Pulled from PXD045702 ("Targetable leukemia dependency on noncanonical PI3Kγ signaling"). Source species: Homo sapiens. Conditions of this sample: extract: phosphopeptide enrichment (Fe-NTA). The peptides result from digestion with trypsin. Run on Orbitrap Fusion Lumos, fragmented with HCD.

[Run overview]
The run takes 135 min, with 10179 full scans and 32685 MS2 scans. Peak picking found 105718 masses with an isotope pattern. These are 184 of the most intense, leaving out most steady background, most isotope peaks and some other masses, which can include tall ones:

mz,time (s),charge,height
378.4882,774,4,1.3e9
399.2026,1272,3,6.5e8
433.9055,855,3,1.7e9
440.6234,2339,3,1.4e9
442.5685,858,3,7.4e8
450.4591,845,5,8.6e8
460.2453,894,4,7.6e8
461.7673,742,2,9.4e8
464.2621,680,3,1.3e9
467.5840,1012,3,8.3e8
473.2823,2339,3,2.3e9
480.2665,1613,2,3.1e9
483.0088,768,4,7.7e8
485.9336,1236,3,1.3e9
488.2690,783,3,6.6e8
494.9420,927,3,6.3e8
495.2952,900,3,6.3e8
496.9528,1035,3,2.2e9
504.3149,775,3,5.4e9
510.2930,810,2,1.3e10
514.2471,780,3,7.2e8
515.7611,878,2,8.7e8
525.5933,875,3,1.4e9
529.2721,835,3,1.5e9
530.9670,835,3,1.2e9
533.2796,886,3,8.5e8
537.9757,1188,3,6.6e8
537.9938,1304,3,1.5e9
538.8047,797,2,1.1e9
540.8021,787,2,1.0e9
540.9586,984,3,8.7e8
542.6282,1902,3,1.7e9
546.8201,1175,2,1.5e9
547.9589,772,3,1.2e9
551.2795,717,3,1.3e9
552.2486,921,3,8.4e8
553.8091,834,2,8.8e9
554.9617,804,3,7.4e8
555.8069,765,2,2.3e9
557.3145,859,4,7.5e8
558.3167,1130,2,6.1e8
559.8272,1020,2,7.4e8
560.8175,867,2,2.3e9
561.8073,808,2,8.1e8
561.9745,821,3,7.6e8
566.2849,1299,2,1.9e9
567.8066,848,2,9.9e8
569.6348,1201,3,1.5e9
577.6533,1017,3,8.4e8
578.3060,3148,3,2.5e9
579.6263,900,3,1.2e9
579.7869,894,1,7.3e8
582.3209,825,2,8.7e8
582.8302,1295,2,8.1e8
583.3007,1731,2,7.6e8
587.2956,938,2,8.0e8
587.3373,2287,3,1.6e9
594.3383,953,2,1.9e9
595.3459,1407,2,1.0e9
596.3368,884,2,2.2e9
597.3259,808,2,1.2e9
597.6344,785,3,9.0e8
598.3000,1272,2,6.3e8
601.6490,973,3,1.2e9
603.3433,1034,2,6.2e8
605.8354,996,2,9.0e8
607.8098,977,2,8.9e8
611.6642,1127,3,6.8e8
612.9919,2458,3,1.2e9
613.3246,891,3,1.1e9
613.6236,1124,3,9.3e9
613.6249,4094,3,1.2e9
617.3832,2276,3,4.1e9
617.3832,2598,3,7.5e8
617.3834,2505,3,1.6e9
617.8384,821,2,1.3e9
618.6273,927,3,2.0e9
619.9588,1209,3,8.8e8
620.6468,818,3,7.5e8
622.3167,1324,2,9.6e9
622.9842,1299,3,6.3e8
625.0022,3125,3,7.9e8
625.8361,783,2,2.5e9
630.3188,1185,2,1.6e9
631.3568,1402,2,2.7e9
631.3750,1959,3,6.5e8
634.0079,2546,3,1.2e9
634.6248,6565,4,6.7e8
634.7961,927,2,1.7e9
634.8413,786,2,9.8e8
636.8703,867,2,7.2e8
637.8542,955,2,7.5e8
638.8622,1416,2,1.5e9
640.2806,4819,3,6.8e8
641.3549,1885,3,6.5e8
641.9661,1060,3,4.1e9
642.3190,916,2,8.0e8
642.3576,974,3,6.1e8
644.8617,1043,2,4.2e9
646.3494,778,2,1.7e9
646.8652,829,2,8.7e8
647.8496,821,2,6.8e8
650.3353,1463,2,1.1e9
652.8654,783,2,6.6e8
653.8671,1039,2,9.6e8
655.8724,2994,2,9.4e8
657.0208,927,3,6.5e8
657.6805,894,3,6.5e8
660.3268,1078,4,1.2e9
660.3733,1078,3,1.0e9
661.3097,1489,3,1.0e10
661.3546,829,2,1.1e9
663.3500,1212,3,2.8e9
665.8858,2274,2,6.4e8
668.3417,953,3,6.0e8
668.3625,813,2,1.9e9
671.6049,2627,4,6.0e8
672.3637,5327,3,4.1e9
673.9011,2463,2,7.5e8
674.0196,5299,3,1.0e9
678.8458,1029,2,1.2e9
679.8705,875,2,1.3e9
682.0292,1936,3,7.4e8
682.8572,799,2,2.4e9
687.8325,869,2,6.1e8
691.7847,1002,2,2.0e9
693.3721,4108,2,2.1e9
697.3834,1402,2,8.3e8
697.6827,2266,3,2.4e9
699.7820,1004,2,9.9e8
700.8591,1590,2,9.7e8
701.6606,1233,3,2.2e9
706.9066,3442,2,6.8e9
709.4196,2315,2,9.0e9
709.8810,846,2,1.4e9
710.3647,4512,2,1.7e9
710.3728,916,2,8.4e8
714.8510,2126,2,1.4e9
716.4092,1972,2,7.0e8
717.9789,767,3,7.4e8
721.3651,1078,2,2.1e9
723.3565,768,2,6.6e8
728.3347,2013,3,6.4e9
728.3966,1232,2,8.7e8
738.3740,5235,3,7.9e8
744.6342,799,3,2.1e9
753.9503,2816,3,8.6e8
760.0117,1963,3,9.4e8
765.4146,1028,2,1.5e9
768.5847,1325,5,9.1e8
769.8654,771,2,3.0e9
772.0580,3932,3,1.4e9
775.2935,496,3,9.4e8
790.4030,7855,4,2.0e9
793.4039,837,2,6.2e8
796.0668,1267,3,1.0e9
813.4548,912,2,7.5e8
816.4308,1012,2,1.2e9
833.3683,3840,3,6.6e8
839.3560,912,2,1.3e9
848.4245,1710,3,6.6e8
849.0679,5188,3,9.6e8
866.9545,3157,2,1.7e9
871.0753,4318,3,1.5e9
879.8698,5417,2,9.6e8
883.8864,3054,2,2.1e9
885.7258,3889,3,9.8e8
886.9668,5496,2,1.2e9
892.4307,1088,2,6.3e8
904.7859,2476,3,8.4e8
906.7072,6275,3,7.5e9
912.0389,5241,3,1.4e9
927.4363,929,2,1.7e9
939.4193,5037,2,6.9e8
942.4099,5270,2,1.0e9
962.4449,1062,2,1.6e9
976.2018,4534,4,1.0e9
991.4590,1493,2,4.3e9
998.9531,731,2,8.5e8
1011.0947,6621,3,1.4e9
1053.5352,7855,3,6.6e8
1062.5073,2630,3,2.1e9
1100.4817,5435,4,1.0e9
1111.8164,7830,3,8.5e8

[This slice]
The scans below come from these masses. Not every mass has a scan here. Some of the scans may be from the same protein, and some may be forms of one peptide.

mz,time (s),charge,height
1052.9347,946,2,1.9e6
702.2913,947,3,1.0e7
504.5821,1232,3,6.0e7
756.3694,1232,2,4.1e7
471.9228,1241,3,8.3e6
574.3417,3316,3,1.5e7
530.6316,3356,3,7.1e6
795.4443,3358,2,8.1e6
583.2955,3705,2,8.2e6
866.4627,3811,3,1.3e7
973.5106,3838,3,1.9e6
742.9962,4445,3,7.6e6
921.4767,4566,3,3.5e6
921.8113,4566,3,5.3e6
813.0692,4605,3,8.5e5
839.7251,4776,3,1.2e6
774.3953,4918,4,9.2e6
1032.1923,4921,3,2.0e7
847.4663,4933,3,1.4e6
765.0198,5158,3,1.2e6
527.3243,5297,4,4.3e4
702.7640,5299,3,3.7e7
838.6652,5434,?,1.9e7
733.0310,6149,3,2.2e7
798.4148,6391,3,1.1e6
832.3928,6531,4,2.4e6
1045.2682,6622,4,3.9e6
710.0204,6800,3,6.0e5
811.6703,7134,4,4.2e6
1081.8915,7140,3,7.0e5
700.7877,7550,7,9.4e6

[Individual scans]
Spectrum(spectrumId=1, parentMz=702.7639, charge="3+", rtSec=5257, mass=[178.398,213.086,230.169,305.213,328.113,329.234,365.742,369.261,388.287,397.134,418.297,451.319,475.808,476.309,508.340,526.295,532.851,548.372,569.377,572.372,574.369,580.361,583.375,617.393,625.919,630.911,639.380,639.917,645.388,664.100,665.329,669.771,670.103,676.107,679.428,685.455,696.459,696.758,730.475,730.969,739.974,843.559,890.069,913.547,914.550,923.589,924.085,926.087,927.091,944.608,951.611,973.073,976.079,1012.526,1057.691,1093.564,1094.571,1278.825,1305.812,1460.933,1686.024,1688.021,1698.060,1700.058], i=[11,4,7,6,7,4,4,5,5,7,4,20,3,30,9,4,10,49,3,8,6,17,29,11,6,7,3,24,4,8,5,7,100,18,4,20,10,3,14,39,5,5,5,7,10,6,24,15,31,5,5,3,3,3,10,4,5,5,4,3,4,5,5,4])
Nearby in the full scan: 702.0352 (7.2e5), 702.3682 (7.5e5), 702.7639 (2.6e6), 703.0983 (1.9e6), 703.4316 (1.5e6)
Best match: (tmtpro)-K(tmtpro)VDLTLLS(ph)PK(tmtpro) - 0.99
From: a variant or close relative of Microtubule-associated protein 4 (MAP4, P27816)
Annotation: y(1) = 451.32, y(2) = 548.37, b(1)(2+) = 369.26, b(3) = 951.61, b(3)(2+) = 476.31, b(4)(2+) = 532.85, b(5)(2+) = 583.38, b(6) = 1278.83, b(6)(2+) = 639.92, b(7)(2+) = 696.46, y(3)-98 = 617.39, y(4)-98 = 730.48, y(4)-98(2+) = 365.74, y(5)-98 = 843.56, y(6)-98 = 944.61, y(7)-98 = 1057.69, b(5)-18(2+) = 574.37, b(6)-18(2+) = 630.91, b(8)-98 = 1460.93, b(8)-98(2+) = 730.97, p-98(3+) = 670.10, p-18(3+) = 696.76, intact tag = 305.21

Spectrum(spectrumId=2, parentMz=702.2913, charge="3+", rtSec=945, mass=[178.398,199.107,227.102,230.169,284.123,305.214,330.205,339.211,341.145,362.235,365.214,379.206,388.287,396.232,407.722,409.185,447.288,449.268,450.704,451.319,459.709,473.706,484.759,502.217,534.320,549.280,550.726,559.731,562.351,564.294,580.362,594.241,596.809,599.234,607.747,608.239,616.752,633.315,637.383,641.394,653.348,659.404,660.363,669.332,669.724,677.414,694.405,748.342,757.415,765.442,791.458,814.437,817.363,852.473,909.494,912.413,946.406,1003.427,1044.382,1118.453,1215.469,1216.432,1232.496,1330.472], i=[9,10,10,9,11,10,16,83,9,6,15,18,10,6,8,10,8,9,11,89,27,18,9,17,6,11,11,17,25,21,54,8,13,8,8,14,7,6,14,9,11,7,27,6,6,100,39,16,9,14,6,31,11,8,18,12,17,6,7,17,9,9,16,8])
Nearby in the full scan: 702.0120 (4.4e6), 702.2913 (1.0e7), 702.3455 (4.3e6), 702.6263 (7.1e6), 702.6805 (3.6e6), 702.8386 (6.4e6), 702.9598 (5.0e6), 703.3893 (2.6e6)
Best match: (tmtpro)-GSDS(ph)DS(ph)EGDNPEK(tmtpro) - 0.99
From: Vacuolar protein sorting-associated protein 4A (VPS4A, Q9UN37)
Annotation: y(1) = 451.32, y(2) = 580.36, y(3) = 677.41, y(3)(2+) = 339.21, y(4) = 791.46, y(4)(2+) = 396.23, b(1) = 362.24, b(2) = 449.27, b(3) = 564.29, y(2)-18 = 562.35, y(3)-18 = 659.40, y(3)-18(2+) = 330.21, b(4)-98 = 633.32, b(5)-98 = 748.34, b(7)-98 = 1044.38, b(9)-98 = 1216.43, b(10)-98 = 1330.47, internal PE-28 = 199.11, internal PE = 227.10, internal NPE = 341.15, intact tag = 305.21

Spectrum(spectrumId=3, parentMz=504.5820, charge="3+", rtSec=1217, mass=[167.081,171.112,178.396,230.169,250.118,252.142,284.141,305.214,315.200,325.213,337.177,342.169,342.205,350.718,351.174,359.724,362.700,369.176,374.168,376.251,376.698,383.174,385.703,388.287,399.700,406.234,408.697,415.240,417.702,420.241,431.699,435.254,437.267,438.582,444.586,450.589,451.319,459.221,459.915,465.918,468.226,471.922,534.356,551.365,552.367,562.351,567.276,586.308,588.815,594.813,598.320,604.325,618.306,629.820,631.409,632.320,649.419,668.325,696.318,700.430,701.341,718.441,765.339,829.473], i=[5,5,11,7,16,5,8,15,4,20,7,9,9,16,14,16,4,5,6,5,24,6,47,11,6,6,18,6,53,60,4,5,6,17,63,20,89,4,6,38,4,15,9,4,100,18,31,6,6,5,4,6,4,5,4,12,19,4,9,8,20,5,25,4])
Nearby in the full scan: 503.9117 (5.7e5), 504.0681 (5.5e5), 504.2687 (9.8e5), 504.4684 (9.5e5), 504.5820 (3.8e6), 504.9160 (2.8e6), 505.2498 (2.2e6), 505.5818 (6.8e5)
Best match: (tmtpro)-DM(ox)ES(ph)PTK(tmtpro) - 0.99
From: Microtubule-associated protein 4 (MAP4, P27816)
Annotation: y(1) = 451.32, y(2) = 552.37, y(3) = 649.42, y(3)(2+) = 325.21, b(1) = 420.24, b(2) = 567.28, b(3) = 696.32, y(2)-18 = 534.36, y(3)-18 = 631.41, y(4)-98 = 718.44, y(4)-98(2+) = 359.72, b(3)-64 = 632.32, b(4)-98 = 765.34, a(3) = 668.33, p-98(3+) = 471.92, intact tag = 305.21

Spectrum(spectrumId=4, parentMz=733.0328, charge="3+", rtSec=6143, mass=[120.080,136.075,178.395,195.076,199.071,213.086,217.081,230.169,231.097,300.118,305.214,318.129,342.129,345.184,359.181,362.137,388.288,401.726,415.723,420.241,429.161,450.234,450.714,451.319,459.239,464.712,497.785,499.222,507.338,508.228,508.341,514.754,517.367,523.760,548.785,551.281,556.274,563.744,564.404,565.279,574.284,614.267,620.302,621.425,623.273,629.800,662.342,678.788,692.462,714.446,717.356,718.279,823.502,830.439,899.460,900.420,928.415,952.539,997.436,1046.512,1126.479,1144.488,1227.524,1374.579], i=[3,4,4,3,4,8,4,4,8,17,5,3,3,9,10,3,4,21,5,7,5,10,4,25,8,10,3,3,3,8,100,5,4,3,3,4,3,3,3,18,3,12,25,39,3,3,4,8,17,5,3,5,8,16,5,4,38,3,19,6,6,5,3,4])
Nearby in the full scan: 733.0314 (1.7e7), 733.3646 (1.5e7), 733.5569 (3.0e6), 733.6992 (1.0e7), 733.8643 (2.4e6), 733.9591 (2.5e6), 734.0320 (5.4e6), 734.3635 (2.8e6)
Best match: (tmtpro)-DMS(ph)PLSETEMALGK(tmtpro) - 0.99
From: Microtubule-associated protein 4 (MAP4, P27816)
Annotation: y(1) = 451.32, y(2) = 508.34, y(3) = 621.43, y(4) = 692.46, y(5) = 823.50, y(6) = 952.54, b(1) = 420.24, b(2) = 551.28, b(3) = 718.28, b(5) = 928.42, b(7) = 1144.49, b(9) = 1374.58, b(3)-98 = 620.30, b(4)-98 = 717.36, b(5)-98 = 830.44, b(6)-18 = 997.44, b(7)-98 = 1046.51, b(7)-18 = 1126.48, b(8)-18 = 1227.52, a(5) = 900.42, internal SE-18 = 199.07, internal ET-18 = 213.09, internal SE = 217.08, internal ET = 231.10, internal SET-18 = 300.12, internal SET = 318.13, internal TEM = 362.14, intact tag = 305.21

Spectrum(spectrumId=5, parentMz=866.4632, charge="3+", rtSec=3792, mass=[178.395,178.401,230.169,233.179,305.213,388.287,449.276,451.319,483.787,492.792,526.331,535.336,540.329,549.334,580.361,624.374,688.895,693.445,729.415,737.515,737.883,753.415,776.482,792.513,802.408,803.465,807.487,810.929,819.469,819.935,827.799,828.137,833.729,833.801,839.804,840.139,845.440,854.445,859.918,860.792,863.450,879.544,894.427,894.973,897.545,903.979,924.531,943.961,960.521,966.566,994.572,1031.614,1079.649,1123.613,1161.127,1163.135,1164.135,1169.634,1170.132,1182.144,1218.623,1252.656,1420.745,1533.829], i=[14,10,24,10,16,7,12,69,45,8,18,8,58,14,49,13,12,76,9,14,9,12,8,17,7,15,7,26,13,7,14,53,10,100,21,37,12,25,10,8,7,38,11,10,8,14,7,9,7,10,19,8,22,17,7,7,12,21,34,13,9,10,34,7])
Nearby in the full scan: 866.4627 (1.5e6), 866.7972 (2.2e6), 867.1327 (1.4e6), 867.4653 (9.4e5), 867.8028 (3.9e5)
Best match: (tmtpro)-K(tmtpro)C(cam)S(ph)LPAEEDSVLEK(tmtpro) - 0.99
From: Microtubule-associated protein 4 (MAP4, P27816)
Annotation: y(1) = 451.32, y(2) = 580.36, y(3) = 693.45, y(4) = 792.51, y(5) = 879.54, y(6) = 994.57, y(7) = 1123.61, y(8) = 1252.66, y(10) = 1420.75, y(11) = 1533.83, b(1) = 737.52, b(2) = 897.55, b(2)(2+) = 449.28, b(7)(2+) = 737.88, b(8)(2+) = 802.41, b(9)(2+) = 859.92, b(3)-98 = 966.57, b(3)-98(2+) = 483.79, b(4)-98 = 1079.65, b(4)-98(2+) = 540.33, b(6)-98(2+) = 624.37, b(7)-98(2+) = 688.90, b(8)-98(2+) = 753.42, b(9)-98(2+) = 810.93, b(10)-98(2+) = 854.45, b(10)-18(2+) = 894.43, b(11)-98(2+) = 903.98, b(11)-18(2+) = 943.96, b(12)-98(2+) = 960.52, p-98(3+) = 833.80, p-17(3+) = 860.79, intact tag = 305.21

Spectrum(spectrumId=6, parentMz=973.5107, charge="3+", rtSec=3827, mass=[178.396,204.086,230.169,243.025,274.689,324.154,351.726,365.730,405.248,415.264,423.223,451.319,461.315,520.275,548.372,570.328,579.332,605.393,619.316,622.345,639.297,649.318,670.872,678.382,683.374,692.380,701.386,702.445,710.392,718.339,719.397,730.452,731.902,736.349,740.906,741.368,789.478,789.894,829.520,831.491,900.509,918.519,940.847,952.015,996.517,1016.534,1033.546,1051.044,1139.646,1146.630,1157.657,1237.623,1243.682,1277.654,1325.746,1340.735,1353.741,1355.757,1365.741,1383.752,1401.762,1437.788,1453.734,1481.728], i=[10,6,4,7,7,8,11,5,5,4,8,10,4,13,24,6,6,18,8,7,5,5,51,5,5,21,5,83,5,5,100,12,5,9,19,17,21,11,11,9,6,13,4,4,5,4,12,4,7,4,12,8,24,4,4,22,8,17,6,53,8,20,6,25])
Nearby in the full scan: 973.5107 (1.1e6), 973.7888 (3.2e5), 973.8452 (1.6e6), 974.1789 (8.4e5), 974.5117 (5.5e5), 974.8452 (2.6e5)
Best match: (tmtpro)-RLSS(ph)VSGPSPEPPPLDESPGPK(tmtpro) - 0.55 or (tmtpro)-RLS(ph)SVSGPSPEPPPLDESPGPK(tmtpro) - 0.45
Too few site-determining ions to place the modification firmly.
From: Caskin-2 (CASKIN2, Q8WXE0)
Annotation under the best match: y(1) = 451.32, y(2) = 548.37, y(2)(2+) = 274.69, y(3) = 605.39, y(4) = 702.45, y(4)(2+) = 351.73, y(5) = 789.48, y(6) = 918.52, y(7) = 1033.55, y(8) = 1146.63, y(9) = 1243.68, y(9)(2+) = 622.35, y(10) = 1340.74, y(10)(2+) = 670.87, y(11) = 1437.79, y(11)(2+) = 719.40, y(17)(2+) = 996.52, b(1) = 461.32, b(11) = 1481.73, b(11)(2+) = 741.37, b(12)(2+) = 789.89, y(6)-18 = 900.51, y(11)-18(2+) = 710.39, b(4)-98 = 730.45, b(4)-98(2+) = 365.73, b(5)-98 = 829.52, b(5)-98(2+) = 415.26, b(9)-98 = 1157.66, b(9)-18 = 1237.62, b(9)-98(2+) = 579.33, b(9)-18(2+) = 619.32, b(11)-98 = 1383.75, b(11)-98(2+) = 692.38, b(12)-98(2+) = 740.91, b(16)-98(2+) = 952.02, a(11) = 1453.73, p-98(3+) = 940.85, internal PEP = 324.15, internal PPPL = 405.25, internal PPLD = 423.22, internal PPPLD = 520.28, internal PPLDES = 639.30, internal PPPLDE = 649.32

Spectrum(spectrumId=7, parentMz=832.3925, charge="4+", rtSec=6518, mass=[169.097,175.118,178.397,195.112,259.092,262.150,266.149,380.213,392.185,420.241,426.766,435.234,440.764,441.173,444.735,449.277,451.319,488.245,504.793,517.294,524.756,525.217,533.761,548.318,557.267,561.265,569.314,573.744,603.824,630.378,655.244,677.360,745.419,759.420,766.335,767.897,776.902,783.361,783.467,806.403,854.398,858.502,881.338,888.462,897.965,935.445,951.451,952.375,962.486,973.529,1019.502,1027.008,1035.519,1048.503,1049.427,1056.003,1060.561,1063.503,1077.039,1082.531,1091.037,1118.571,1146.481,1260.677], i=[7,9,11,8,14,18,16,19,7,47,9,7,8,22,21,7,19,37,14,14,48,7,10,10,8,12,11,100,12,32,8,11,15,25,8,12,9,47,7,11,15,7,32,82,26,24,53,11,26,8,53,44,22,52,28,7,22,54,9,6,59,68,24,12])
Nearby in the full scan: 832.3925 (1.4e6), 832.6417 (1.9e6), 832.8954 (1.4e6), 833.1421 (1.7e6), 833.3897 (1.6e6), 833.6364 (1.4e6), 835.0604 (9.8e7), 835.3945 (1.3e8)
Best match: (tmtpro)-DPLEEMVPLSHLEEEQPPAPES(ph)PESR - 0.99
From: Microtubule-associated serine/threonine-protein kinase 3 (MAST3, O60307)
Annotation: y(1) = 175.12, y(2) = 262.15, y(4) = 488.25, y(5) = 655.24, y(7) = 881.34, y(7)(2+) = 441.17, y(8) = 952.38, y(9) = 1049.43, y(9)(2+) = 525.22, y(10) = 1146.48, y(10)(2+) = 573.74, b(1) = 420.24, b(2) = 517.29, b(3) = 630.38, b(4) = 759.42, b(5) = 888.46, b(6) = 1019.50, b(7) = 1118.57, b(11)(2+) = 776.90, b(13)(2+) = 897.97, b(14)(2+) = 962.49, b(15)(2+) = 1027.01, b(16)(2+) = 1091.04, y(5)-98 = 557.27, y(7)-98 = 783.36, y(7)-98(2+) = 392.19, y(8)-98 = 854.40, y(9)-98 = 951.45, y(10)-98 = 1048.50, y(10)-98(2+) = 524.76, y(19)-98(2+) = 1056.00, b(11)-18(2+) = 767.90, b(16)-17(2+) = 1082.53, internal PA = 169.10, internal PP = 195.11, internal EE = 259.09, internal PPA = 266.15, internal PLSH = 435.23, internal PLSHL = 548.32, internal PLSHLE = 677.36

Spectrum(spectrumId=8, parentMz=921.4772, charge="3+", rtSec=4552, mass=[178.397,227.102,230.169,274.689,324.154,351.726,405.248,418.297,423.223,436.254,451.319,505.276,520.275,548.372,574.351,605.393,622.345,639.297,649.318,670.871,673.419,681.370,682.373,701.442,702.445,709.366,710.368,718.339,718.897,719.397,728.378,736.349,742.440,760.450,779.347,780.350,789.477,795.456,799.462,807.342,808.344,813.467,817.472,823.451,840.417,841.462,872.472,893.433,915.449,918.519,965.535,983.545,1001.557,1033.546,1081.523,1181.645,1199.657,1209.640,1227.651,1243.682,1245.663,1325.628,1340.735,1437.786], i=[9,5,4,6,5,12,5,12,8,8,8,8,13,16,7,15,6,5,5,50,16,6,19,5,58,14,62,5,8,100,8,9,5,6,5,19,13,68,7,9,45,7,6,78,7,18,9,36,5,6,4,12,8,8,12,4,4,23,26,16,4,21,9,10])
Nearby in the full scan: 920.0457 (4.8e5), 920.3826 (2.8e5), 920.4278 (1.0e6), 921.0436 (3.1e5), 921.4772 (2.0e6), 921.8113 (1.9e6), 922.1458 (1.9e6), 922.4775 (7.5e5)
Best match: (tmtpro)-LSS(ph)VSGPSPEPPPLDESPGPK(tmtpro) - 0.55 or (tmtpro)-LS(ph)SVSGPSPEPPPLDESPGPK(tmtpro) - 0.40
Too few site-determining ions to place the modification firmly.
From: Caskin-2 (CASKIN2, Q8WXE0)
Annotation under the best match: y(1) = 451.32, y(2) = 548.37, y(2)(2+) = 274.69, y(3) = 605.39, y(4) = 702.45, y(4)(2+) = 351.73, y(5) = 789.48, y(6) = 918.52, y(7) = 1033.55, y(9) = 1243.68, y(9)(2+) = 622.35, y(10) = 1340.74, y(10)(2+) = 670.87, y(11) = 1437.79, y(11)(2+) = 719.40, b(1) = 418.30, b(6) = 915.45, b(10) = 1325.63, b(3)-98 = 574.35, b(4)-98 = 673.42, b(5)-98 = 760.45, b(5)-18 = 840.42, b(6)-98 = 817.47, b(8)-98 = 1001.56, b(8)-18 = 1081.52, b(10)-98 = 1227.65, internal PE = 227.10, internal PEP = 324.15, internal PPPL = 405.25, internal PPLD = 423.22, internal PPPLD = 520.28, internal PPLDES = 639.30, internal PPPLDE = 649.32

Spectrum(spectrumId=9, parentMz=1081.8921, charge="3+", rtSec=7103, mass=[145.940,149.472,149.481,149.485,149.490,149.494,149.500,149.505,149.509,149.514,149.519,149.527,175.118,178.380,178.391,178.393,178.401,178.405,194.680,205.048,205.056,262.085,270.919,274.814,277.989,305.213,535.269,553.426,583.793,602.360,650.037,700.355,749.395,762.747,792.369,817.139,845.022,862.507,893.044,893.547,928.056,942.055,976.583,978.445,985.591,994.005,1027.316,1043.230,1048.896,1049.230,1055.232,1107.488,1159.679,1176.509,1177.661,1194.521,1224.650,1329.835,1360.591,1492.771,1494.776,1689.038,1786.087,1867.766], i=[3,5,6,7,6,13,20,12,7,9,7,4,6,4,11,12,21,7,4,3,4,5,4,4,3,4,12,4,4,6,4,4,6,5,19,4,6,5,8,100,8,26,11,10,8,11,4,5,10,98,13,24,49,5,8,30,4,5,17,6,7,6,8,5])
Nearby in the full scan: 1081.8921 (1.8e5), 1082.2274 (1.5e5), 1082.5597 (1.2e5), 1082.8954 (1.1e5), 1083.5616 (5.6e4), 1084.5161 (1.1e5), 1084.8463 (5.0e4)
Best match: (tmtpro)-DDQEWESPS(ph)PPK(tmtpro)PTVFISGVIAR - 0.99
From: Death-associated protein 1 (DAP, P51397)
Annotation: y(1) = 175.12, y(6) = 602.36, y(8) = 862.51, y(11) = 1159.68, y(13) = 1689.04, y(13)(2+) = 845.02, y(14) = 1786.09, y(14)(2+) = 893.55, b(2) = 535.27, b(4) = 792.37, b(5) = 978.45, b(6) = 1107.49, b(7) = 1194.52, y(15)-98(2+) = 928.06, y(16)-98(2+) = 976.58, y(19)-98(2+) = 1177.66, b(7)-18 = 1176.51, b(9)-98 = 1360.59, b(12)-98(2+) = 994.01, p-98(3+) = 1049.23, intact tag = 305.21

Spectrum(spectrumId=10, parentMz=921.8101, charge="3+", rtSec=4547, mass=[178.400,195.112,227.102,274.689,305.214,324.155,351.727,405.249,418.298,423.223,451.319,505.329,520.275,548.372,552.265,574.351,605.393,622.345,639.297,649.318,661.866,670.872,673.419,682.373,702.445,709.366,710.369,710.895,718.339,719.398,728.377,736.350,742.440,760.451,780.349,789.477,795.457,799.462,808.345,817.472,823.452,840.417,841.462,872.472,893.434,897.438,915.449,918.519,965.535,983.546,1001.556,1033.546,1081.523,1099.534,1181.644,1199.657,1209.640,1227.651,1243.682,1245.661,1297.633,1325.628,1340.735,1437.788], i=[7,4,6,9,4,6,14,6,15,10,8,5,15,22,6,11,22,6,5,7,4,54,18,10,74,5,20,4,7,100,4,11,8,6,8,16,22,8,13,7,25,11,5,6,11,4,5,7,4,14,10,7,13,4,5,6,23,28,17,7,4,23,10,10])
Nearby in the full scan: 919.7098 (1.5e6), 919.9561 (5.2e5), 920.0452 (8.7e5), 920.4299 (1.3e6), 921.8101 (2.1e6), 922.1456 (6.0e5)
Best match: (tmtpro)-LSS(ph)VSGPSPEPPPLDESPGPK(tmtpro) picked at isotope +1 - 0.95
From: Caskin-2 (CASKIN2, Q8WXE0)
Annotation: y(1) = 451.32, y(2) = 548.37, y(2)(2+) = 274.69, y(3) = 605.39, y(4) = 702.45, y(4)(2+) = 351.73, y(5) = 789.48, y(6) = 918.52, y(7) = 1033.55, y(9) = 1243.68, y(9)(2+) = 622.35, y(10) = 1340.74, y(10)(2+) = 670.87, y(11) = 1437.79, y(11)(2+) = 719.40, b(1) = 418.30, b(2) = 505.33, b(6) = 915.45, b(8) = 1099.53, b(10) = 1325.63, y(10)-18(2+) = 661.87, b(3)-98 = 574.35, b(4)-98 = 673.42, b(5)-98 = 760.45, b(5)-18 = 840.42, b(6)-98 = 817.47, b(6)-18 = 897.44, b(8)-98 = 1001.56, b(8)-18 = 1081.52, b(10)-98 = 1227.65, a(10) = 1297.63, internal PP = 195.11, internal PE = 227.10, internal PEP = 324.16, internal PPPL = 405.25, internal PPLD = 423.22, internal PPPLD = 520.28, internal PPLDE = 552.27, internal PPLDES = 639.30, internal PPPLDE = 649.32, intact tag = 305.21

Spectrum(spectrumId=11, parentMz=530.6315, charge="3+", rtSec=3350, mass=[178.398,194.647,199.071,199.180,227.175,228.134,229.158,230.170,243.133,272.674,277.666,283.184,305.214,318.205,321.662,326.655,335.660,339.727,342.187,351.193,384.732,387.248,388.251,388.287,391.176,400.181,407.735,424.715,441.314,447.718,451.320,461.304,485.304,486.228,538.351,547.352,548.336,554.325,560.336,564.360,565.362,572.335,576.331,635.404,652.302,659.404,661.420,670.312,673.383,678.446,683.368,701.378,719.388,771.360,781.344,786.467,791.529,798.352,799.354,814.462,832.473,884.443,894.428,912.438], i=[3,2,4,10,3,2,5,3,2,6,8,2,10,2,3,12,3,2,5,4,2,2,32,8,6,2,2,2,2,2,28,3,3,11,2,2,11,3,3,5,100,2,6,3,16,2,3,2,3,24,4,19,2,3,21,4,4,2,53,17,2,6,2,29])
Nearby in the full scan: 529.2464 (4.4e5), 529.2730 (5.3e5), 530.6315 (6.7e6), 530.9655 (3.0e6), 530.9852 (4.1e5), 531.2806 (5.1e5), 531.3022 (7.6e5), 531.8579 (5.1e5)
Best match: (tmtpro)-T(ph)PSELINK(tmtpro) - 0.99
From: a variant or close relative of Microtubule-associated protein 4 (MAP4, P27816)
Annotation: y(1) = 451.32, y(2) = 565.36, y(2)(2+) = 283.18, y(3) = 678.45, y(3)(2+) = 339.73, y(4) = 791.53, b(1) = 486.23, b(3) = 670.31, b(4) = 799.35, b(5) = 912.44, y(2)-18 = 547.35, y(2)-17 = 548.34, y(3)-17 = 661.42, b(2)-98 = 485.30, b(3)-98 = 572.34, b(3)-18 = 652.30, b(4)-98 = 701.38, b(4)-18 = 781.34, b(5)-98 = 814.46, b(5)-18 = 894.43, a(4) = 771.36, a(5) = 884.44, internal LI-28 = 199.18, internal LI = 227.18, internal IN = 228.13, internal EL = 243.13, intact tag = 305.21

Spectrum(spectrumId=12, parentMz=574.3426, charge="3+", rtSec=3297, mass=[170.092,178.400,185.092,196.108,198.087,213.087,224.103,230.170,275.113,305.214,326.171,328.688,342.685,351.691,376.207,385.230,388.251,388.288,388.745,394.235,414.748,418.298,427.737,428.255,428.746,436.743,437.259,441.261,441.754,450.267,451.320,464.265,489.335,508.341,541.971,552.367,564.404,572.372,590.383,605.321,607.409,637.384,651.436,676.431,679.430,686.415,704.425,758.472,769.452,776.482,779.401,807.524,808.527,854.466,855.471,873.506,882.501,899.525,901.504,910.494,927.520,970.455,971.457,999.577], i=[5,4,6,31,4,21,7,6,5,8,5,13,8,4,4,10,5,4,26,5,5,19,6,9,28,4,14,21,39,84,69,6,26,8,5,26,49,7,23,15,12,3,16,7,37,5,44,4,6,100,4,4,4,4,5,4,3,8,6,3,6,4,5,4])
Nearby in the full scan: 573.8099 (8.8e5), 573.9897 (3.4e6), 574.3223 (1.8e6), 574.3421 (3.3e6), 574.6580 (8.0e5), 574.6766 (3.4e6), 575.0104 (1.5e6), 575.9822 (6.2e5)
Best match: not identified

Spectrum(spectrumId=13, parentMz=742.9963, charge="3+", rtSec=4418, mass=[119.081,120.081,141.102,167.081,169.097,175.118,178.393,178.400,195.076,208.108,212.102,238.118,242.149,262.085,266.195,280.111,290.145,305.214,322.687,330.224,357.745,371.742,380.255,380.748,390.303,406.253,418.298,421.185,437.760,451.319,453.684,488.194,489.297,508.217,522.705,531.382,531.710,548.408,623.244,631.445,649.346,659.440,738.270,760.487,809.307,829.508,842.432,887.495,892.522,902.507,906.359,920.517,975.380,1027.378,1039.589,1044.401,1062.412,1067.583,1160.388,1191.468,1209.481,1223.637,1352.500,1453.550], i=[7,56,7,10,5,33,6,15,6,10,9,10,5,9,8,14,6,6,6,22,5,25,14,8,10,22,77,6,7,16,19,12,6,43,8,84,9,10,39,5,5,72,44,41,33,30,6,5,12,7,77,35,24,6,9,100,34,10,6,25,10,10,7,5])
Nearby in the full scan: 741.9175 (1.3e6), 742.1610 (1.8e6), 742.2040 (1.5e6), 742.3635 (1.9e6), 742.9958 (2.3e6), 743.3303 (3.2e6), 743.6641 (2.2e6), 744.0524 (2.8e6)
Best match: (tmtpro)-LLQTC(cam)FSS(ph)PADDSMDR - 0.98
From: Hsp70-binding protein 1 (HSPBP1, Q9NZL4)
Annotation: y(1) = 175.12, y(2) = 290.15, y(3) = 421.19, y(4) = 508.22, y(5) = 623.24, y(6) = 738.27, y(7) = 809.31, y(8) = 906.36, y(8)(2+) = 453.68, y(10) = 1160.39, b(1) = 418.30, b(2) = 531.38, b(3) = 659.44, b(4) = 760.49, b(5) = 920.52, b(6) = 1067.58, y(9)-98 = 975.38, y(9)-98(2+) = 488.19, y(10)-98 = 1062.41, y(10)-98(2+) = 531.71, y(11)-98 = 1209.48, b(5)-18 = 902.51, b(8)-98 = 1223.64, a(1) = 390.30, a(3) = 631.45, a(5) = 892.52, a(6) = 1039.59, internal PA-28 = 141.10, internal PA = 169.10, internal LQ = 242.15, internal TC(cam) = 262.09, immonium F = 120.08, intact tag = 305.21

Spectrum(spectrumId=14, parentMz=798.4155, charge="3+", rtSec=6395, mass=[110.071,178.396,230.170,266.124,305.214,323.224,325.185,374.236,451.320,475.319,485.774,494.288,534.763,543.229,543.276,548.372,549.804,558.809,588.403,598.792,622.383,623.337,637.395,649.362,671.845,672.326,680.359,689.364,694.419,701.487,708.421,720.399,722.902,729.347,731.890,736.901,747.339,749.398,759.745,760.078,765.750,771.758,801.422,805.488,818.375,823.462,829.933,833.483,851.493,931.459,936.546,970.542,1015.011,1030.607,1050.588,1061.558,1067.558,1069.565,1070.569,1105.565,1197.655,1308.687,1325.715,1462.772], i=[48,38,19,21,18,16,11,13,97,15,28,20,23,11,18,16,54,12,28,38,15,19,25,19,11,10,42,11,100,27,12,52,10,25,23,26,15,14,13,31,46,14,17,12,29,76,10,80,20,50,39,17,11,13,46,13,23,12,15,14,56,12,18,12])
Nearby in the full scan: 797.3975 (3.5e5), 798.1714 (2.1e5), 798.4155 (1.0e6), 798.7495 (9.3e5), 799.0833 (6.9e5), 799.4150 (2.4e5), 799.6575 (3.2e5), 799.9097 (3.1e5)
Best match: (tmtpro)-S(ph)FQAIHQFNLEGWK(tmtpro) - 0.99
From: Centromere protein P (CENPP, Q6IPU0)
Annotation: y(1) = 451.32, y(2) = 637.40, y(3) = 694.42, y(4) = 823.46, y(5) = 936.55, y(6) = 1050.59, y(7) = 1197.66, y(8) = 1325.72, y(9) = 1462.77, y(9)(2+) = 731.89, b(3) = 747.34, b(4) = 818.38, b(5) = 931.46, b(6)(2+) = 534.76, b(7)(2+) = 598.79, b(8)(2+) = 672.33, b(9)(2+) = 729.35, y(8)-17 = 1308.69, b(3)-98 = 649.36, b(4)-98 = 720.40, b(5)-98 = 833.48, b(6)-98 = 970.54, b(6)-98(2+) = 485.77, b(7)-98(2+) = 549.80, b(8)-98(2+) = 623.34, b(9)-98(2+) = 680.36, b(10)-98(2+) = 736.90, b(11)-98(2+) = 801.42, b(12)-98(2+) = 829.93, p-98(3+) = 765.75, internal HQ = 266.12, immonium H = 110.07, intact tag = 305.21

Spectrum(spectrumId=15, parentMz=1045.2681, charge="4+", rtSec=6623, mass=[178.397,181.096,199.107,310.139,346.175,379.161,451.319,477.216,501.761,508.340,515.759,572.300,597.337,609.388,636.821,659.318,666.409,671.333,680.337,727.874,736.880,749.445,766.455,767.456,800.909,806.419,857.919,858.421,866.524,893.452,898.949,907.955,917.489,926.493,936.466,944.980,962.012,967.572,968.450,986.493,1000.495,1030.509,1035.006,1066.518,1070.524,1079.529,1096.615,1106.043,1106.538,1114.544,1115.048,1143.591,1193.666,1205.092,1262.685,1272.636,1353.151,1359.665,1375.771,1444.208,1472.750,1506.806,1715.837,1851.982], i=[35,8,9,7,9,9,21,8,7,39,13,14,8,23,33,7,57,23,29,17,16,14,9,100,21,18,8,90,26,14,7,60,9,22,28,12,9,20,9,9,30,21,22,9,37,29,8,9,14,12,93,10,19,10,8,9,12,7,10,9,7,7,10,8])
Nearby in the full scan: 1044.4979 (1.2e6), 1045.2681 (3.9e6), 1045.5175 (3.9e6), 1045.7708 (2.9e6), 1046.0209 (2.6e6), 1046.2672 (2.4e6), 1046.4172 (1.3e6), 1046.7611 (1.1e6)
Best match: (tmtpro)-GISEDSHLESLQDVGQSAAPTFMIS(ph)PETVTGTGK(tmtpro) - 0.99
From: Microtubule-associated protein 4 (MAP4, P27816)
Annotation: y(1) = 451.32, y(2) = 508.34, y(3) = 609.39, y(4) = 666.41, y(5) = 767.46, y(6) = 866.52, y(7) = 967.57, y(8) = 1096.62, y(9) = 1193.67, y(9)(2+) = 597.34, b(5) = 806.42, b(6) = 893.45, b(7) = 1030.51, b(7)(2+) = 515.76, b(8) = 1143.59, b(8)(2+) = 572.30, b(9) = 1272.64, b(9)(2+) = 636.82, b(10) = 1359.67, b(10)(2+) = 680.34, b(11) = 1472.75, b(11)(2+) = 736.88, b(12)(2+) = 800.91, b(13) = 1715.84, b(13)(2+) = 858.42, b(14)(2+) = 907.96, b(15)(2+) = 936.47, b(16)(2+) = 1000.50, b(18)(2+) = 1079.53, b(19)(2+) = 1115.05, b(23)(2+) = 1353.15, y(5)-18 = 749.45, y(10)-98 = 1262.69, y(11)-98 = 1375.77, y(12)-98 = 1506.81, y(15)-98 = 1851.98, y(15)-98(2+) = 926.49, y(16)-98(2+) = 962.01, b(10)-18(2+) = 671.33, b(11)-18(2+) = 727.87, b(14)-18(2+) = 898.95, b(17)-18(2+) = 1035.01, b(18)-18(2+) = 1070.52, b(19)-18(2+) = 1106.04, b(19)-17(2+) = 1106.54, b(21)-18(2+) = 1205.09, b(25)-98(2+) = 1444.21, internal PT-18 = 181.10, internal PT = 199.11, internal PTF = 346.18, internal PTFM = 477.22

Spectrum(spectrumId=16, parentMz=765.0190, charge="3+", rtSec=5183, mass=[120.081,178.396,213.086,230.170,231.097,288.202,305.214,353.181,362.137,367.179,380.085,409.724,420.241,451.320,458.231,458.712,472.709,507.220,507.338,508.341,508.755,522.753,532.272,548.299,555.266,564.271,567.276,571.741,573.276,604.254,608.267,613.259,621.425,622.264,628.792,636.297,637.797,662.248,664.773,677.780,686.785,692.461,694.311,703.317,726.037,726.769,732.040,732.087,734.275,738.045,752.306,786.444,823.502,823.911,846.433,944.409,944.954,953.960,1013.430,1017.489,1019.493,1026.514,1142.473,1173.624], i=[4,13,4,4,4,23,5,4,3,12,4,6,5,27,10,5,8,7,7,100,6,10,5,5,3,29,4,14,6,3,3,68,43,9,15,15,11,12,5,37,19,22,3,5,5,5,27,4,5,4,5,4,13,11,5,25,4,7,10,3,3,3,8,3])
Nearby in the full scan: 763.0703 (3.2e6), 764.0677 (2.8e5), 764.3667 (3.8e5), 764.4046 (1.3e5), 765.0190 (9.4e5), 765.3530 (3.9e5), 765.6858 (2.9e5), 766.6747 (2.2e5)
Compared with scan 4, this peptide measures about 95.96 Da heavier. Recurring here: scan 4's b(1), y(1), y(2), y(3), y(4) and y(5).
Best match: (tmtpro)-DM(ox)S(ph)PLS(ph)ETEMALGK(tmtpro) - 0.99
From: Microtubule-associated protein 4 (MAP4, P27816)
Annotation: y(1) = 451.32, y(2) = 508.34, y(3) = 621.43, y(4) = 692.46, y(5) = 823.50, b(1) = 420.24, b(2) = 567.28, b(3) = 734.28, b(5) = 944.41, b(3)-98 = 636.30, b(5)-98 = 846.43, b(6)-98 = 1013.43, b(7)-98 = 1142.47, internal TEM = 362.14, intact tag = 305.21

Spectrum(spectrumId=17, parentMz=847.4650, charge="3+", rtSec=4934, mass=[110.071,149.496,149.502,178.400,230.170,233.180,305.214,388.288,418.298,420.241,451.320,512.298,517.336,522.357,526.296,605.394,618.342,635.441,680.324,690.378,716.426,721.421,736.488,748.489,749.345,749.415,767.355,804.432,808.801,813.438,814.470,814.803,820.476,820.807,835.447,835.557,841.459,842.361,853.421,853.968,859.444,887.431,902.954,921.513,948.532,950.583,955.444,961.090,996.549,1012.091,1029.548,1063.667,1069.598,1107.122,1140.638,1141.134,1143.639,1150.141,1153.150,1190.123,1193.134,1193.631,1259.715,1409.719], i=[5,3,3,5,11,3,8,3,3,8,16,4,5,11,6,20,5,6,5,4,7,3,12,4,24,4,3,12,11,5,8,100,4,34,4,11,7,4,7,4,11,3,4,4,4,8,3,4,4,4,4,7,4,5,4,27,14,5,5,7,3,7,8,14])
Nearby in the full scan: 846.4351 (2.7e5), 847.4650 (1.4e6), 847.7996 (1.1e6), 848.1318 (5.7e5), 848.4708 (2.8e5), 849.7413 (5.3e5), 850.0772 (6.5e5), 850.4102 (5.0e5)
Best match: (tmtpro)-DMES(ph)PTK(tmtpro)LDVTLAK(tmtpro) - 0.60 or (tmtpro)-DMESPT(ph)K(tmtpro)LDVTLAK(tmtpro) - 0.35
Too few site-determining ions to place the modification firmly.
From: Microtubule-associated protein 4 (MAP4, P27816)
Annotation under the best match: y(1) = 451.32, y(2) = 522.36, y(3) = 635.44, y(4) = 736.49, y(5) = 835.56, y(6) = 950.58, y(7) = 1063.67, y(8)(2+) = 748.49, b(1) = 420.24, b(3) = 680.32, b(9)(2+) = 853.42, b(10)(2+) = 902.95, y(13)-98(2+) = 1012.09, b(4)-98 = 749.35, b(7)-98(2+) = 690.38, b(9)-98(2+) = 804.43, b(10)-98(2+) = 853.97, b(13)-98(2+) = 996.55, p-98(3+) = 814.80, p-18(3+) = 841.46, intact tag = 305.21

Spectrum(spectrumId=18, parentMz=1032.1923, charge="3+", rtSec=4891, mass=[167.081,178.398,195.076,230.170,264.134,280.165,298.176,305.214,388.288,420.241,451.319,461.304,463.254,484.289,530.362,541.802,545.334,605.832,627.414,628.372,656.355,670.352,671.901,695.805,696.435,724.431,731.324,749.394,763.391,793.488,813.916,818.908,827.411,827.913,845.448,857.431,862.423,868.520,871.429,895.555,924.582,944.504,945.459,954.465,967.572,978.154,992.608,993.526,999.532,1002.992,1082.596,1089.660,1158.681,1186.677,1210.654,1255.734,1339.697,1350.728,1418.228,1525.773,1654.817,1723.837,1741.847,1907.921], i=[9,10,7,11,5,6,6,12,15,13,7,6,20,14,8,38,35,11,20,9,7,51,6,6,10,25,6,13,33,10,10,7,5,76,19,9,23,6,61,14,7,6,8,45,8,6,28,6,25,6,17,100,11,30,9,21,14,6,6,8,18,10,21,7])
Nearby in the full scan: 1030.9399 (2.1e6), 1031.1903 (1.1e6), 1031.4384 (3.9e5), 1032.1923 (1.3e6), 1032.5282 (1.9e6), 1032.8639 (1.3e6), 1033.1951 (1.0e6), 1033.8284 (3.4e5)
Best match: (tmtpro)-DK(tmtpro)DDQEWESPS(ph)PPK(tmtpro)PTVF - 0.99
From: Death-associated protein 1 (DAP, P51397)
Annotation: y(4) = 463.25, y(5) = 895.56, y(6) = 992.61, y(7) = 1089.66, y(7)(2+) = 545.33, b(1) = 420.24, b(3) = 967.57, b(3)(2+) = 484.29, b(4) = 1082.60, b(4)(2+) = 541.80, b(5) = 1210.65, b(5)(2+) = 605.83, b(6) = 1339.70, b(6)(2+) = 670.35, b(7) = 1525.77, b(7)(2+) = 763.39, b(8) = 1654.82, b(8)(2+) = 827.91, b(9) = 1741.85, b(9)(2+) = 871.43, y(8)-98 = 1158.68, y(9)-98 = 1255.73, y(9)-98(2+) = 628.37, b(8)-18(2+) = 818.91, b(9)-18 = 1723.84, b(9)-18(2+) = 862.42, b(11)-98 = 1907.92, b(11)-98(2+) = 954.47, b(12)-98(2+) = 1002.99, p-98(3+) = 999.53, internal PTV-18 = 280.17, internal PTV = 298.18, internal PK(tmtpro) = 530.36, internal PPK(tmtpro) = 627.41, internal PPK(tmtpro)PTV = 924.58, intact tag = 305.21

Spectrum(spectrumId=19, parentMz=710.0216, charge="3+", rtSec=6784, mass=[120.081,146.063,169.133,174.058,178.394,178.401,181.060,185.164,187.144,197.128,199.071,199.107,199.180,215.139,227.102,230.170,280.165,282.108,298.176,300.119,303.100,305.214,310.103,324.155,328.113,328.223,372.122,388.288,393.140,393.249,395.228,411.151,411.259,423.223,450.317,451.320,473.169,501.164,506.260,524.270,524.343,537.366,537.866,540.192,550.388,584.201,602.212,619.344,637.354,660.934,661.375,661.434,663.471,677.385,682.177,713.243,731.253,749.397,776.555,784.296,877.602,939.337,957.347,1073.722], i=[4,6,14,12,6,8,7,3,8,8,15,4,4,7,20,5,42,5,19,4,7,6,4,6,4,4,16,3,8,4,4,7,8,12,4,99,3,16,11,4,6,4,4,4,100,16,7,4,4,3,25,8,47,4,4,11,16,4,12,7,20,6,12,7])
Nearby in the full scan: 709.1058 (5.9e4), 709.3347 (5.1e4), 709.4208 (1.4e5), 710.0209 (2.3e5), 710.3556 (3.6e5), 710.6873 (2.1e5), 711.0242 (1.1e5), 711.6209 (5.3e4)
Best match: (ac)-MES(ph)ETEPEPVTLLVK(tmtpro) - 0.98
From: Homocysteine-responsive endoplasmic reticulum-resident ubiquitin-like domain member 1 protein (HERPUD1, Q15011)
Annotation: y(1) = 451.32, y(2) = 550.39, y(3) = 663.47, y(4) = 776.56, y(5) = 877.60, y(7) = 1073.72, y(7)(2+) = 537.37, b(1) = 174.06, b(2) = 303.10, b(3)-98 = 372.12, b(4)-98 = 501.16, b(5)-98 = 602.21, b(5)-18 = 682.18, b(6)-98 = 731.25, b(8)-98 = 957.35, a(1) = 146.06, internal PV-28 = 169.13, internal TL-28 = 187.14, internal PV = 197.13, internal EP-28 = 199.11, internal TL = 215.14, internal EP = 227.10, internal PVT-18 = 280.17, internal PVT = 298.18, internal PEP = 324.16, internal TLL = 328.22, internal PVTL = 411.26, internal PEPV = 423.22, internal PEPVT = 524.27, internal PVTLL = 524.34, internal PEPVTL = 637.35, intact tag = 305.21, y(7)(2+)+i = 537.87

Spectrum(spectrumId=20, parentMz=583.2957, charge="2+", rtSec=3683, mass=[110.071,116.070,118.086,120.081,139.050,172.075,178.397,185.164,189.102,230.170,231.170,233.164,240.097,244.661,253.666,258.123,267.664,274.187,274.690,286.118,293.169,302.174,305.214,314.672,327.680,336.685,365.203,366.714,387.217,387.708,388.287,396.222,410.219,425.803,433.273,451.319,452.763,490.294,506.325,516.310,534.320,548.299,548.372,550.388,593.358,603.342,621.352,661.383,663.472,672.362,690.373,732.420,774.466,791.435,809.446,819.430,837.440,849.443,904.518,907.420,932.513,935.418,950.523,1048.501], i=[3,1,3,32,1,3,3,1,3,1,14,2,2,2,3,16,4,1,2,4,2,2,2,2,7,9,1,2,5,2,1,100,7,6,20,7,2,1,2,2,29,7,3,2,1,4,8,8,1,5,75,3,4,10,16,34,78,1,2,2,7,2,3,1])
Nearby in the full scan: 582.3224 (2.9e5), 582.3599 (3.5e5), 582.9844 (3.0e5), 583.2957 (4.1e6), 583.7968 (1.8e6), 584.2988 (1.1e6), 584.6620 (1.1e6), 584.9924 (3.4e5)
Best match: (tmtpro)-QTSS(ph)FLV - 0.90 or (tmtpro)-QTS(ph)SFLV - 0.05
Too few site-determining ions to place the modification firmly.
From: Junctional adhesion molecule A (F11R, Q9Y624)
Annotation under the best match: y(1) = 118.09, y(2) = 231.17, b(1) = 433.27, b(2) = 534.32, b(3) = 621.35, b(5) = 935.42, b(6) = 1048.50, b(2)-18 = 516.31, b(3)-18 = 603.34, b(4)-98 = 690.37, b(5)-98 = 837.44, b(6)-98 = 950.52, a(2) = 506.33, a(3) = 593.36, a(5) = 907.42, immonium F = 120.08, intact tag = 305.21

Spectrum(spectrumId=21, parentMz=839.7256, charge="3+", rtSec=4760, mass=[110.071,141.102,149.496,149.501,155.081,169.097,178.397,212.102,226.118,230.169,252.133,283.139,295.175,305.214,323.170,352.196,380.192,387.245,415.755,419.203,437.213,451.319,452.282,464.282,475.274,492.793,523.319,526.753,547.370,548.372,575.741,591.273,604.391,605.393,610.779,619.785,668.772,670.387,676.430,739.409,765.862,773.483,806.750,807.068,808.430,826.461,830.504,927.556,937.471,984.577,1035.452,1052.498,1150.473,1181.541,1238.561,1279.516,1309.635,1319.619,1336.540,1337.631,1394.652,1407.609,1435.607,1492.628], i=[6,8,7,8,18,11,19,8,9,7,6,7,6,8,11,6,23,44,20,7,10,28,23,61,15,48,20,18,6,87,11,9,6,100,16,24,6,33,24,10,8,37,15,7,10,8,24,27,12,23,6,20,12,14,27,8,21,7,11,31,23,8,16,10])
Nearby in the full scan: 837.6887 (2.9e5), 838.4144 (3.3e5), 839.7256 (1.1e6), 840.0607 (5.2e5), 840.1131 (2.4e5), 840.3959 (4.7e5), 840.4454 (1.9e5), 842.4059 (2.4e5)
Best match: (tmtpro)-FAFS(ph)S(ph)EDEGVGPGPAGPK(tmtpro) - 0.99
From: Microtubule-associated serine/threonine-protein kinase 3 (MAST3, O60307)
Annotation: y(1) = 451.32, y(2) = 548.37, y(3) = 605.39, y(4) = 676.43, y(5) = 773.48, y(5)(2+) = 387.25, y(6) = 830.50, y(6)(2+) = 415.76, y(7) = 927.56, y(7)(2+) = 464.28, y(8) = 984.58, y(8)(2+) = 492.79, b(1) = 452.28, b(2) = 523.32, b(3) = 670.39, b(4)-98 = 739.41, b(6)-98 = 1035.45, b(7)-98 = 1150.47, b(8)-98 = 1279.52, b(9)-98 = 1336.54, b(10)-98 = 1435.61, b(11)-98 = 1492.63, p-98(3+) = 807.07, internal PA-28 = 141.10, internal GP = 155.08, internal PA = 169.10, internal GPG = 212.10, internal GPA = 226.12, internal PGP = 252.13, internal GPAG = 283.14, internal PGPA = 323.17, internal PGPAG = 380.19, intact tag = 305.21

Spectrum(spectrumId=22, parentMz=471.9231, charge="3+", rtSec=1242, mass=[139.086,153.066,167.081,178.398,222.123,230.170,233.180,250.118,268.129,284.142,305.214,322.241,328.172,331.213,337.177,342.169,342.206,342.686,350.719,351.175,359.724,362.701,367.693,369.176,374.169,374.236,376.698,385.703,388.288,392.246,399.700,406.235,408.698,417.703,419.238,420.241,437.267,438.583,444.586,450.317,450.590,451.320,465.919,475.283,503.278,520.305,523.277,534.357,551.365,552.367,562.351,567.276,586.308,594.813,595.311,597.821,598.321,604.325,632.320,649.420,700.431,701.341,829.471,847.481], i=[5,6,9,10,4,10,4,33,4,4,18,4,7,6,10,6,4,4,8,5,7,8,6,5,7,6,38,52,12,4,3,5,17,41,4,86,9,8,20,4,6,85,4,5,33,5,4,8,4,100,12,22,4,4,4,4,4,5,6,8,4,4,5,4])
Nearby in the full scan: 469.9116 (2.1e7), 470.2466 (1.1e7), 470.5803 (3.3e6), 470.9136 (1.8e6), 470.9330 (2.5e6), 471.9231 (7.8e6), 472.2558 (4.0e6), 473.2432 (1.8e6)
Relative to scan 3, the neutral mass is about 97.98 Da lighter. Shared peaks include scan 3's b(1), b(2), y(1), y(2) and y(3).
Best match: (tmtpro)-DM(ox)ES(-h2o)PTK(tmtpro) - 0.90
From: Microtubule-associated protein 4 (MAP4, P27816)
Annotation: y(1) = 451.32, y(2) = 552.37, y(3) = 649.42, y(4)(2+) = 359.72, y(5) = 847.48, b(1) = 420.24, b(2) = 567.28, y(2)-18 = 534.36, y(4)-18 = 700.43, y(4)-18(2+) = 350.72, y(5)-18 = 829.47, b(2)-64 = 503.28, b(3)-64 = 632.32, b(4)-64 = 701.34, a(1) = 392.25, p-64(3+) = 450.59, p-18(3+) = 465.92, internal S(-h2o)P-28 = 139.09, internal S(-h2o)P = 167.08, internal S(-h2o)PT-18 = 250.12, internal S(-h2o)PT = 268.13, intact tag = 305.21

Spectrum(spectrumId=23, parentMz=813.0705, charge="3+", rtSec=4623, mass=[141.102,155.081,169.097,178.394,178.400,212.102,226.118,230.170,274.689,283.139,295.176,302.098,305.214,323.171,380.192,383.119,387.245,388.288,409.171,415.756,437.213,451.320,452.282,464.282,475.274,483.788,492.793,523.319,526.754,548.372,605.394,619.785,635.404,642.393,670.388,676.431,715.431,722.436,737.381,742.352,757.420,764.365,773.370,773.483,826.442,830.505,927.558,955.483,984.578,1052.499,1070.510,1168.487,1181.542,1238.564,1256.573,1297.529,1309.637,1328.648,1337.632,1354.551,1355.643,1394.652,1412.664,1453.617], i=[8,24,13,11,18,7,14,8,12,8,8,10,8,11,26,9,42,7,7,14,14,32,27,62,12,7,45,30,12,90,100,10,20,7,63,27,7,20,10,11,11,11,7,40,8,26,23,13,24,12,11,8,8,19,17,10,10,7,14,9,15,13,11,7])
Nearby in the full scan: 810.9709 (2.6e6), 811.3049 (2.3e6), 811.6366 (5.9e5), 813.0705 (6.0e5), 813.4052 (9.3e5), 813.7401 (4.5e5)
Compared with scan 21, this peptide measures about 79.97 Da lighter. The peaks in common include that scan's y(5), y(5)(2+), y(6), y(6)(2+), y(7), y(7)(2+), y(8) and y(8)(2+).
Best match: (tmtpro)-FAFSS(ph)EDEGVGPGPAGPK(tmtpro) - 0.95
From: Microtubule-associated serine/threonine-protein kinase 3 (MAST3, O60307)
Annotation: y(1) = 451.32, y(2) = 548.37, y(2)(2+) = 274.69, y(3) = 605.39, y(4) = 676.43, y(5) = 773.48, y(5)(2+) = 387.25, y(6) = 830.51, y(6)(2+) = 415.76, y(7) = 927.56, y(7)(2+) = 464.28, y(8) = 984.58, y(8)(2+) = 492.79, b(1) = 452.28, b(2) = 523.32, b(3) = 670.39, b(4) = 757.42, b(7) = 1168.49, b(8) = 1297.53, b(9) = 1354.55, b(10) = 1453.62, b(5)-98 = 826.44, b(6)-98 = 955.48, b(7)-98 = 1070.51, b(9)-98 = 1256.57, b(10)-98 = 1355.64, b(11)-98 = 1412.66, a(3) = 642.39, internal PA-28 = 141.10, internal GP = 155.08, internal PA = 169.10, internal GPG = 212.10, internal GPA = 226.12, internal GPAG = 283.14, internal DEG = 302.10, internal PGPA = 323.17, internal PGPAG = 380.19, intact tag = 305.21

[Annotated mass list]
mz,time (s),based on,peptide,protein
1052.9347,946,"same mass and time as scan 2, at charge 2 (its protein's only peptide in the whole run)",(tmtpro)-GSDS(ph)DS(ph)EGDNPEK(tmtpro),VPS4A (rests on one peptide)
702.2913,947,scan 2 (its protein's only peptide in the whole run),(tmtpro)-GSDS(ph)DS(ph)EGDNPEK(tmtpro),VPS4A (rests on one peptide)
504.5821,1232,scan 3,(tmtpro)-DM(ox)ES(ph)PTK(tmtpro),MAP4
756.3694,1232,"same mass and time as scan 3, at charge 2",(tmtpro)-DM(ox)ES(ph)PTK(tmtpro),MAP4
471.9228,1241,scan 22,(tmtpro)-DM(ox)ES(-h2o)PTK(tmtpro),MAP4
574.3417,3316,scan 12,no label,-
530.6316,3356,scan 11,(tmtpro)-T(ph)PSELINK(tmtpro),a variant or close relative of MAP4
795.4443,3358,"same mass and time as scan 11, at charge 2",(tmtpro)-T(ph)PSELINK(tmtpro),a variant or close relative of MAP4
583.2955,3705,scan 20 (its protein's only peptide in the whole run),(tmtpro)-QTSS(ph)FLV (site uncertain),F11R (rests on one peptide)
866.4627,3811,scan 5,(tmtpro)-K(tmtpro)C(cam)S(ph)LPAEEDSVLEK(tmtpro),MAP4
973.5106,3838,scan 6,(tmtpro)-RLSS(ph)VSGPSPEPPPLDESPGPK(tmtpro) (site uncertain),CASKIN2
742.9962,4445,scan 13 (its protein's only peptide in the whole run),(tmtpro)-LLQTC(cam)FSS(ph)PADDSMDR,HSPBP1 (rests on one peptide)
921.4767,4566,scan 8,(tmtpro)-LSS(ph)VSGPSPEPPPLDESPGPK(tmtpro) (site uncertain),CASKIN2
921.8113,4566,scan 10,(tmtpro)-LSS(ph)VSGPSPEPPPLDESPGPK(tmtpro) picked at isotope +1,CASKIN2
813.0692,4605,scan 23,(tmtpro)-FAFSS(ph)EDEGVGPGPAGPK(tmtpro),MAST3
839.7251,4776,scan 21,(tmtpro)-FAFS(ph)S(ph)EDEGVGPGPAGPK(tmtpro),MAST3
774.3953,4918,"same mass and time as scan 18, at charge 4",(tmtpro)-DK(tmtpro)DDQEWESPS(ph)PPK(tmtpro)PTVF,DAP
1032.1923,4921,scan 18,(tmtpro)-DK(tmtpro)DDQEWESPS(ph)PPK(tmtpro)PTVF,DAP
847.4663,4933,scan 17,(tmtpro)-DMES(ph)PTK(tmtpro)LDVTLAK(tmtpro) (site uncertain),MAP4
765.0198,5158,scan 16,(tmtpro)-DM(ox)S(ph)PLS(ph)ETEMALGK(tmtpro),MAP4
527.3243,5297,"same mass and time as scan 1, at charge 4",(tmtpro)-K(tmtpro)VDLTLLS(ph)PK(tmtpro),a variant or close relative of MAP4
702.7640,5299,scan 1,(tmtpro)-K(tmtpro)VDLTLLS(ph)PK(tmtpro),a variant or close relative of MAP4
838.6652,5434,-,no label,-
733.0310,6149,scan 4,(tmtpro)-DMS(ph)PLSETEMALGK(tmtpro),MAP4
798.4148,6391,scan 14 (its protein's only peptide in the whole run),(tmtpro)-S(ph)FQAIHQFNLEGWK(tmtpro),CENPP (rests on one peptide)
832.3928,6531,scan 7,(tmtpro)-DPLEEMVPLSHLEEEQPPAPES(ph)PESR,MAST3
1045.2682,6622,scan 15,(tmtpro)-GISEDSHLESLQDVGQSAAPTFMIS(ph)PETVTGTGK(tmtpro),MAP4
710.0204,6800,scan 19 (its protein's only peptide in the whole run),(ac)-MES(ph)ETEPEPVTLLVK(tmtpro),HERPUD1 (rests on one peptide)
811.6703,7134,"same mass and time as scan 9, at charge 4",(tmtpro)-DDQEWESPS(ph)PPK(tmtpro)PTVFISGVIAR,DAP
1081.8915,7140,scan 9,(tmtpro)-DDQEWESPS(ph)PPK(tmtpro)PTVFISGVIAR,DAP
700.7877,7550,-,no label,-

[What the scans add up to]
- Scans 1, 3, 4, 5, 11, 15, 16, 17 and 22: 7 peptides of Microtubule-associated protein 4 (MAP4, P27816) or of its close relatives.
- Scans 6, 8 and 10: 2 peptides of Caskin-2 (CASKIN2, Q8WXE0). These scans cover residues 875-896 of its 1202 residues.
- Scans 7, 21 and 23: 2 peptides of Microtubule-associated serine/threonine-protein kinase 3 (MAST3, O60307). These scans cover residues 327-352 and 789-806 of its 1309 residues.
- Scans 9 and 18: 2 peptides of Death-associated protein 1 (DAP, P51397). These scans cover residues 41-65 of its 102 residues.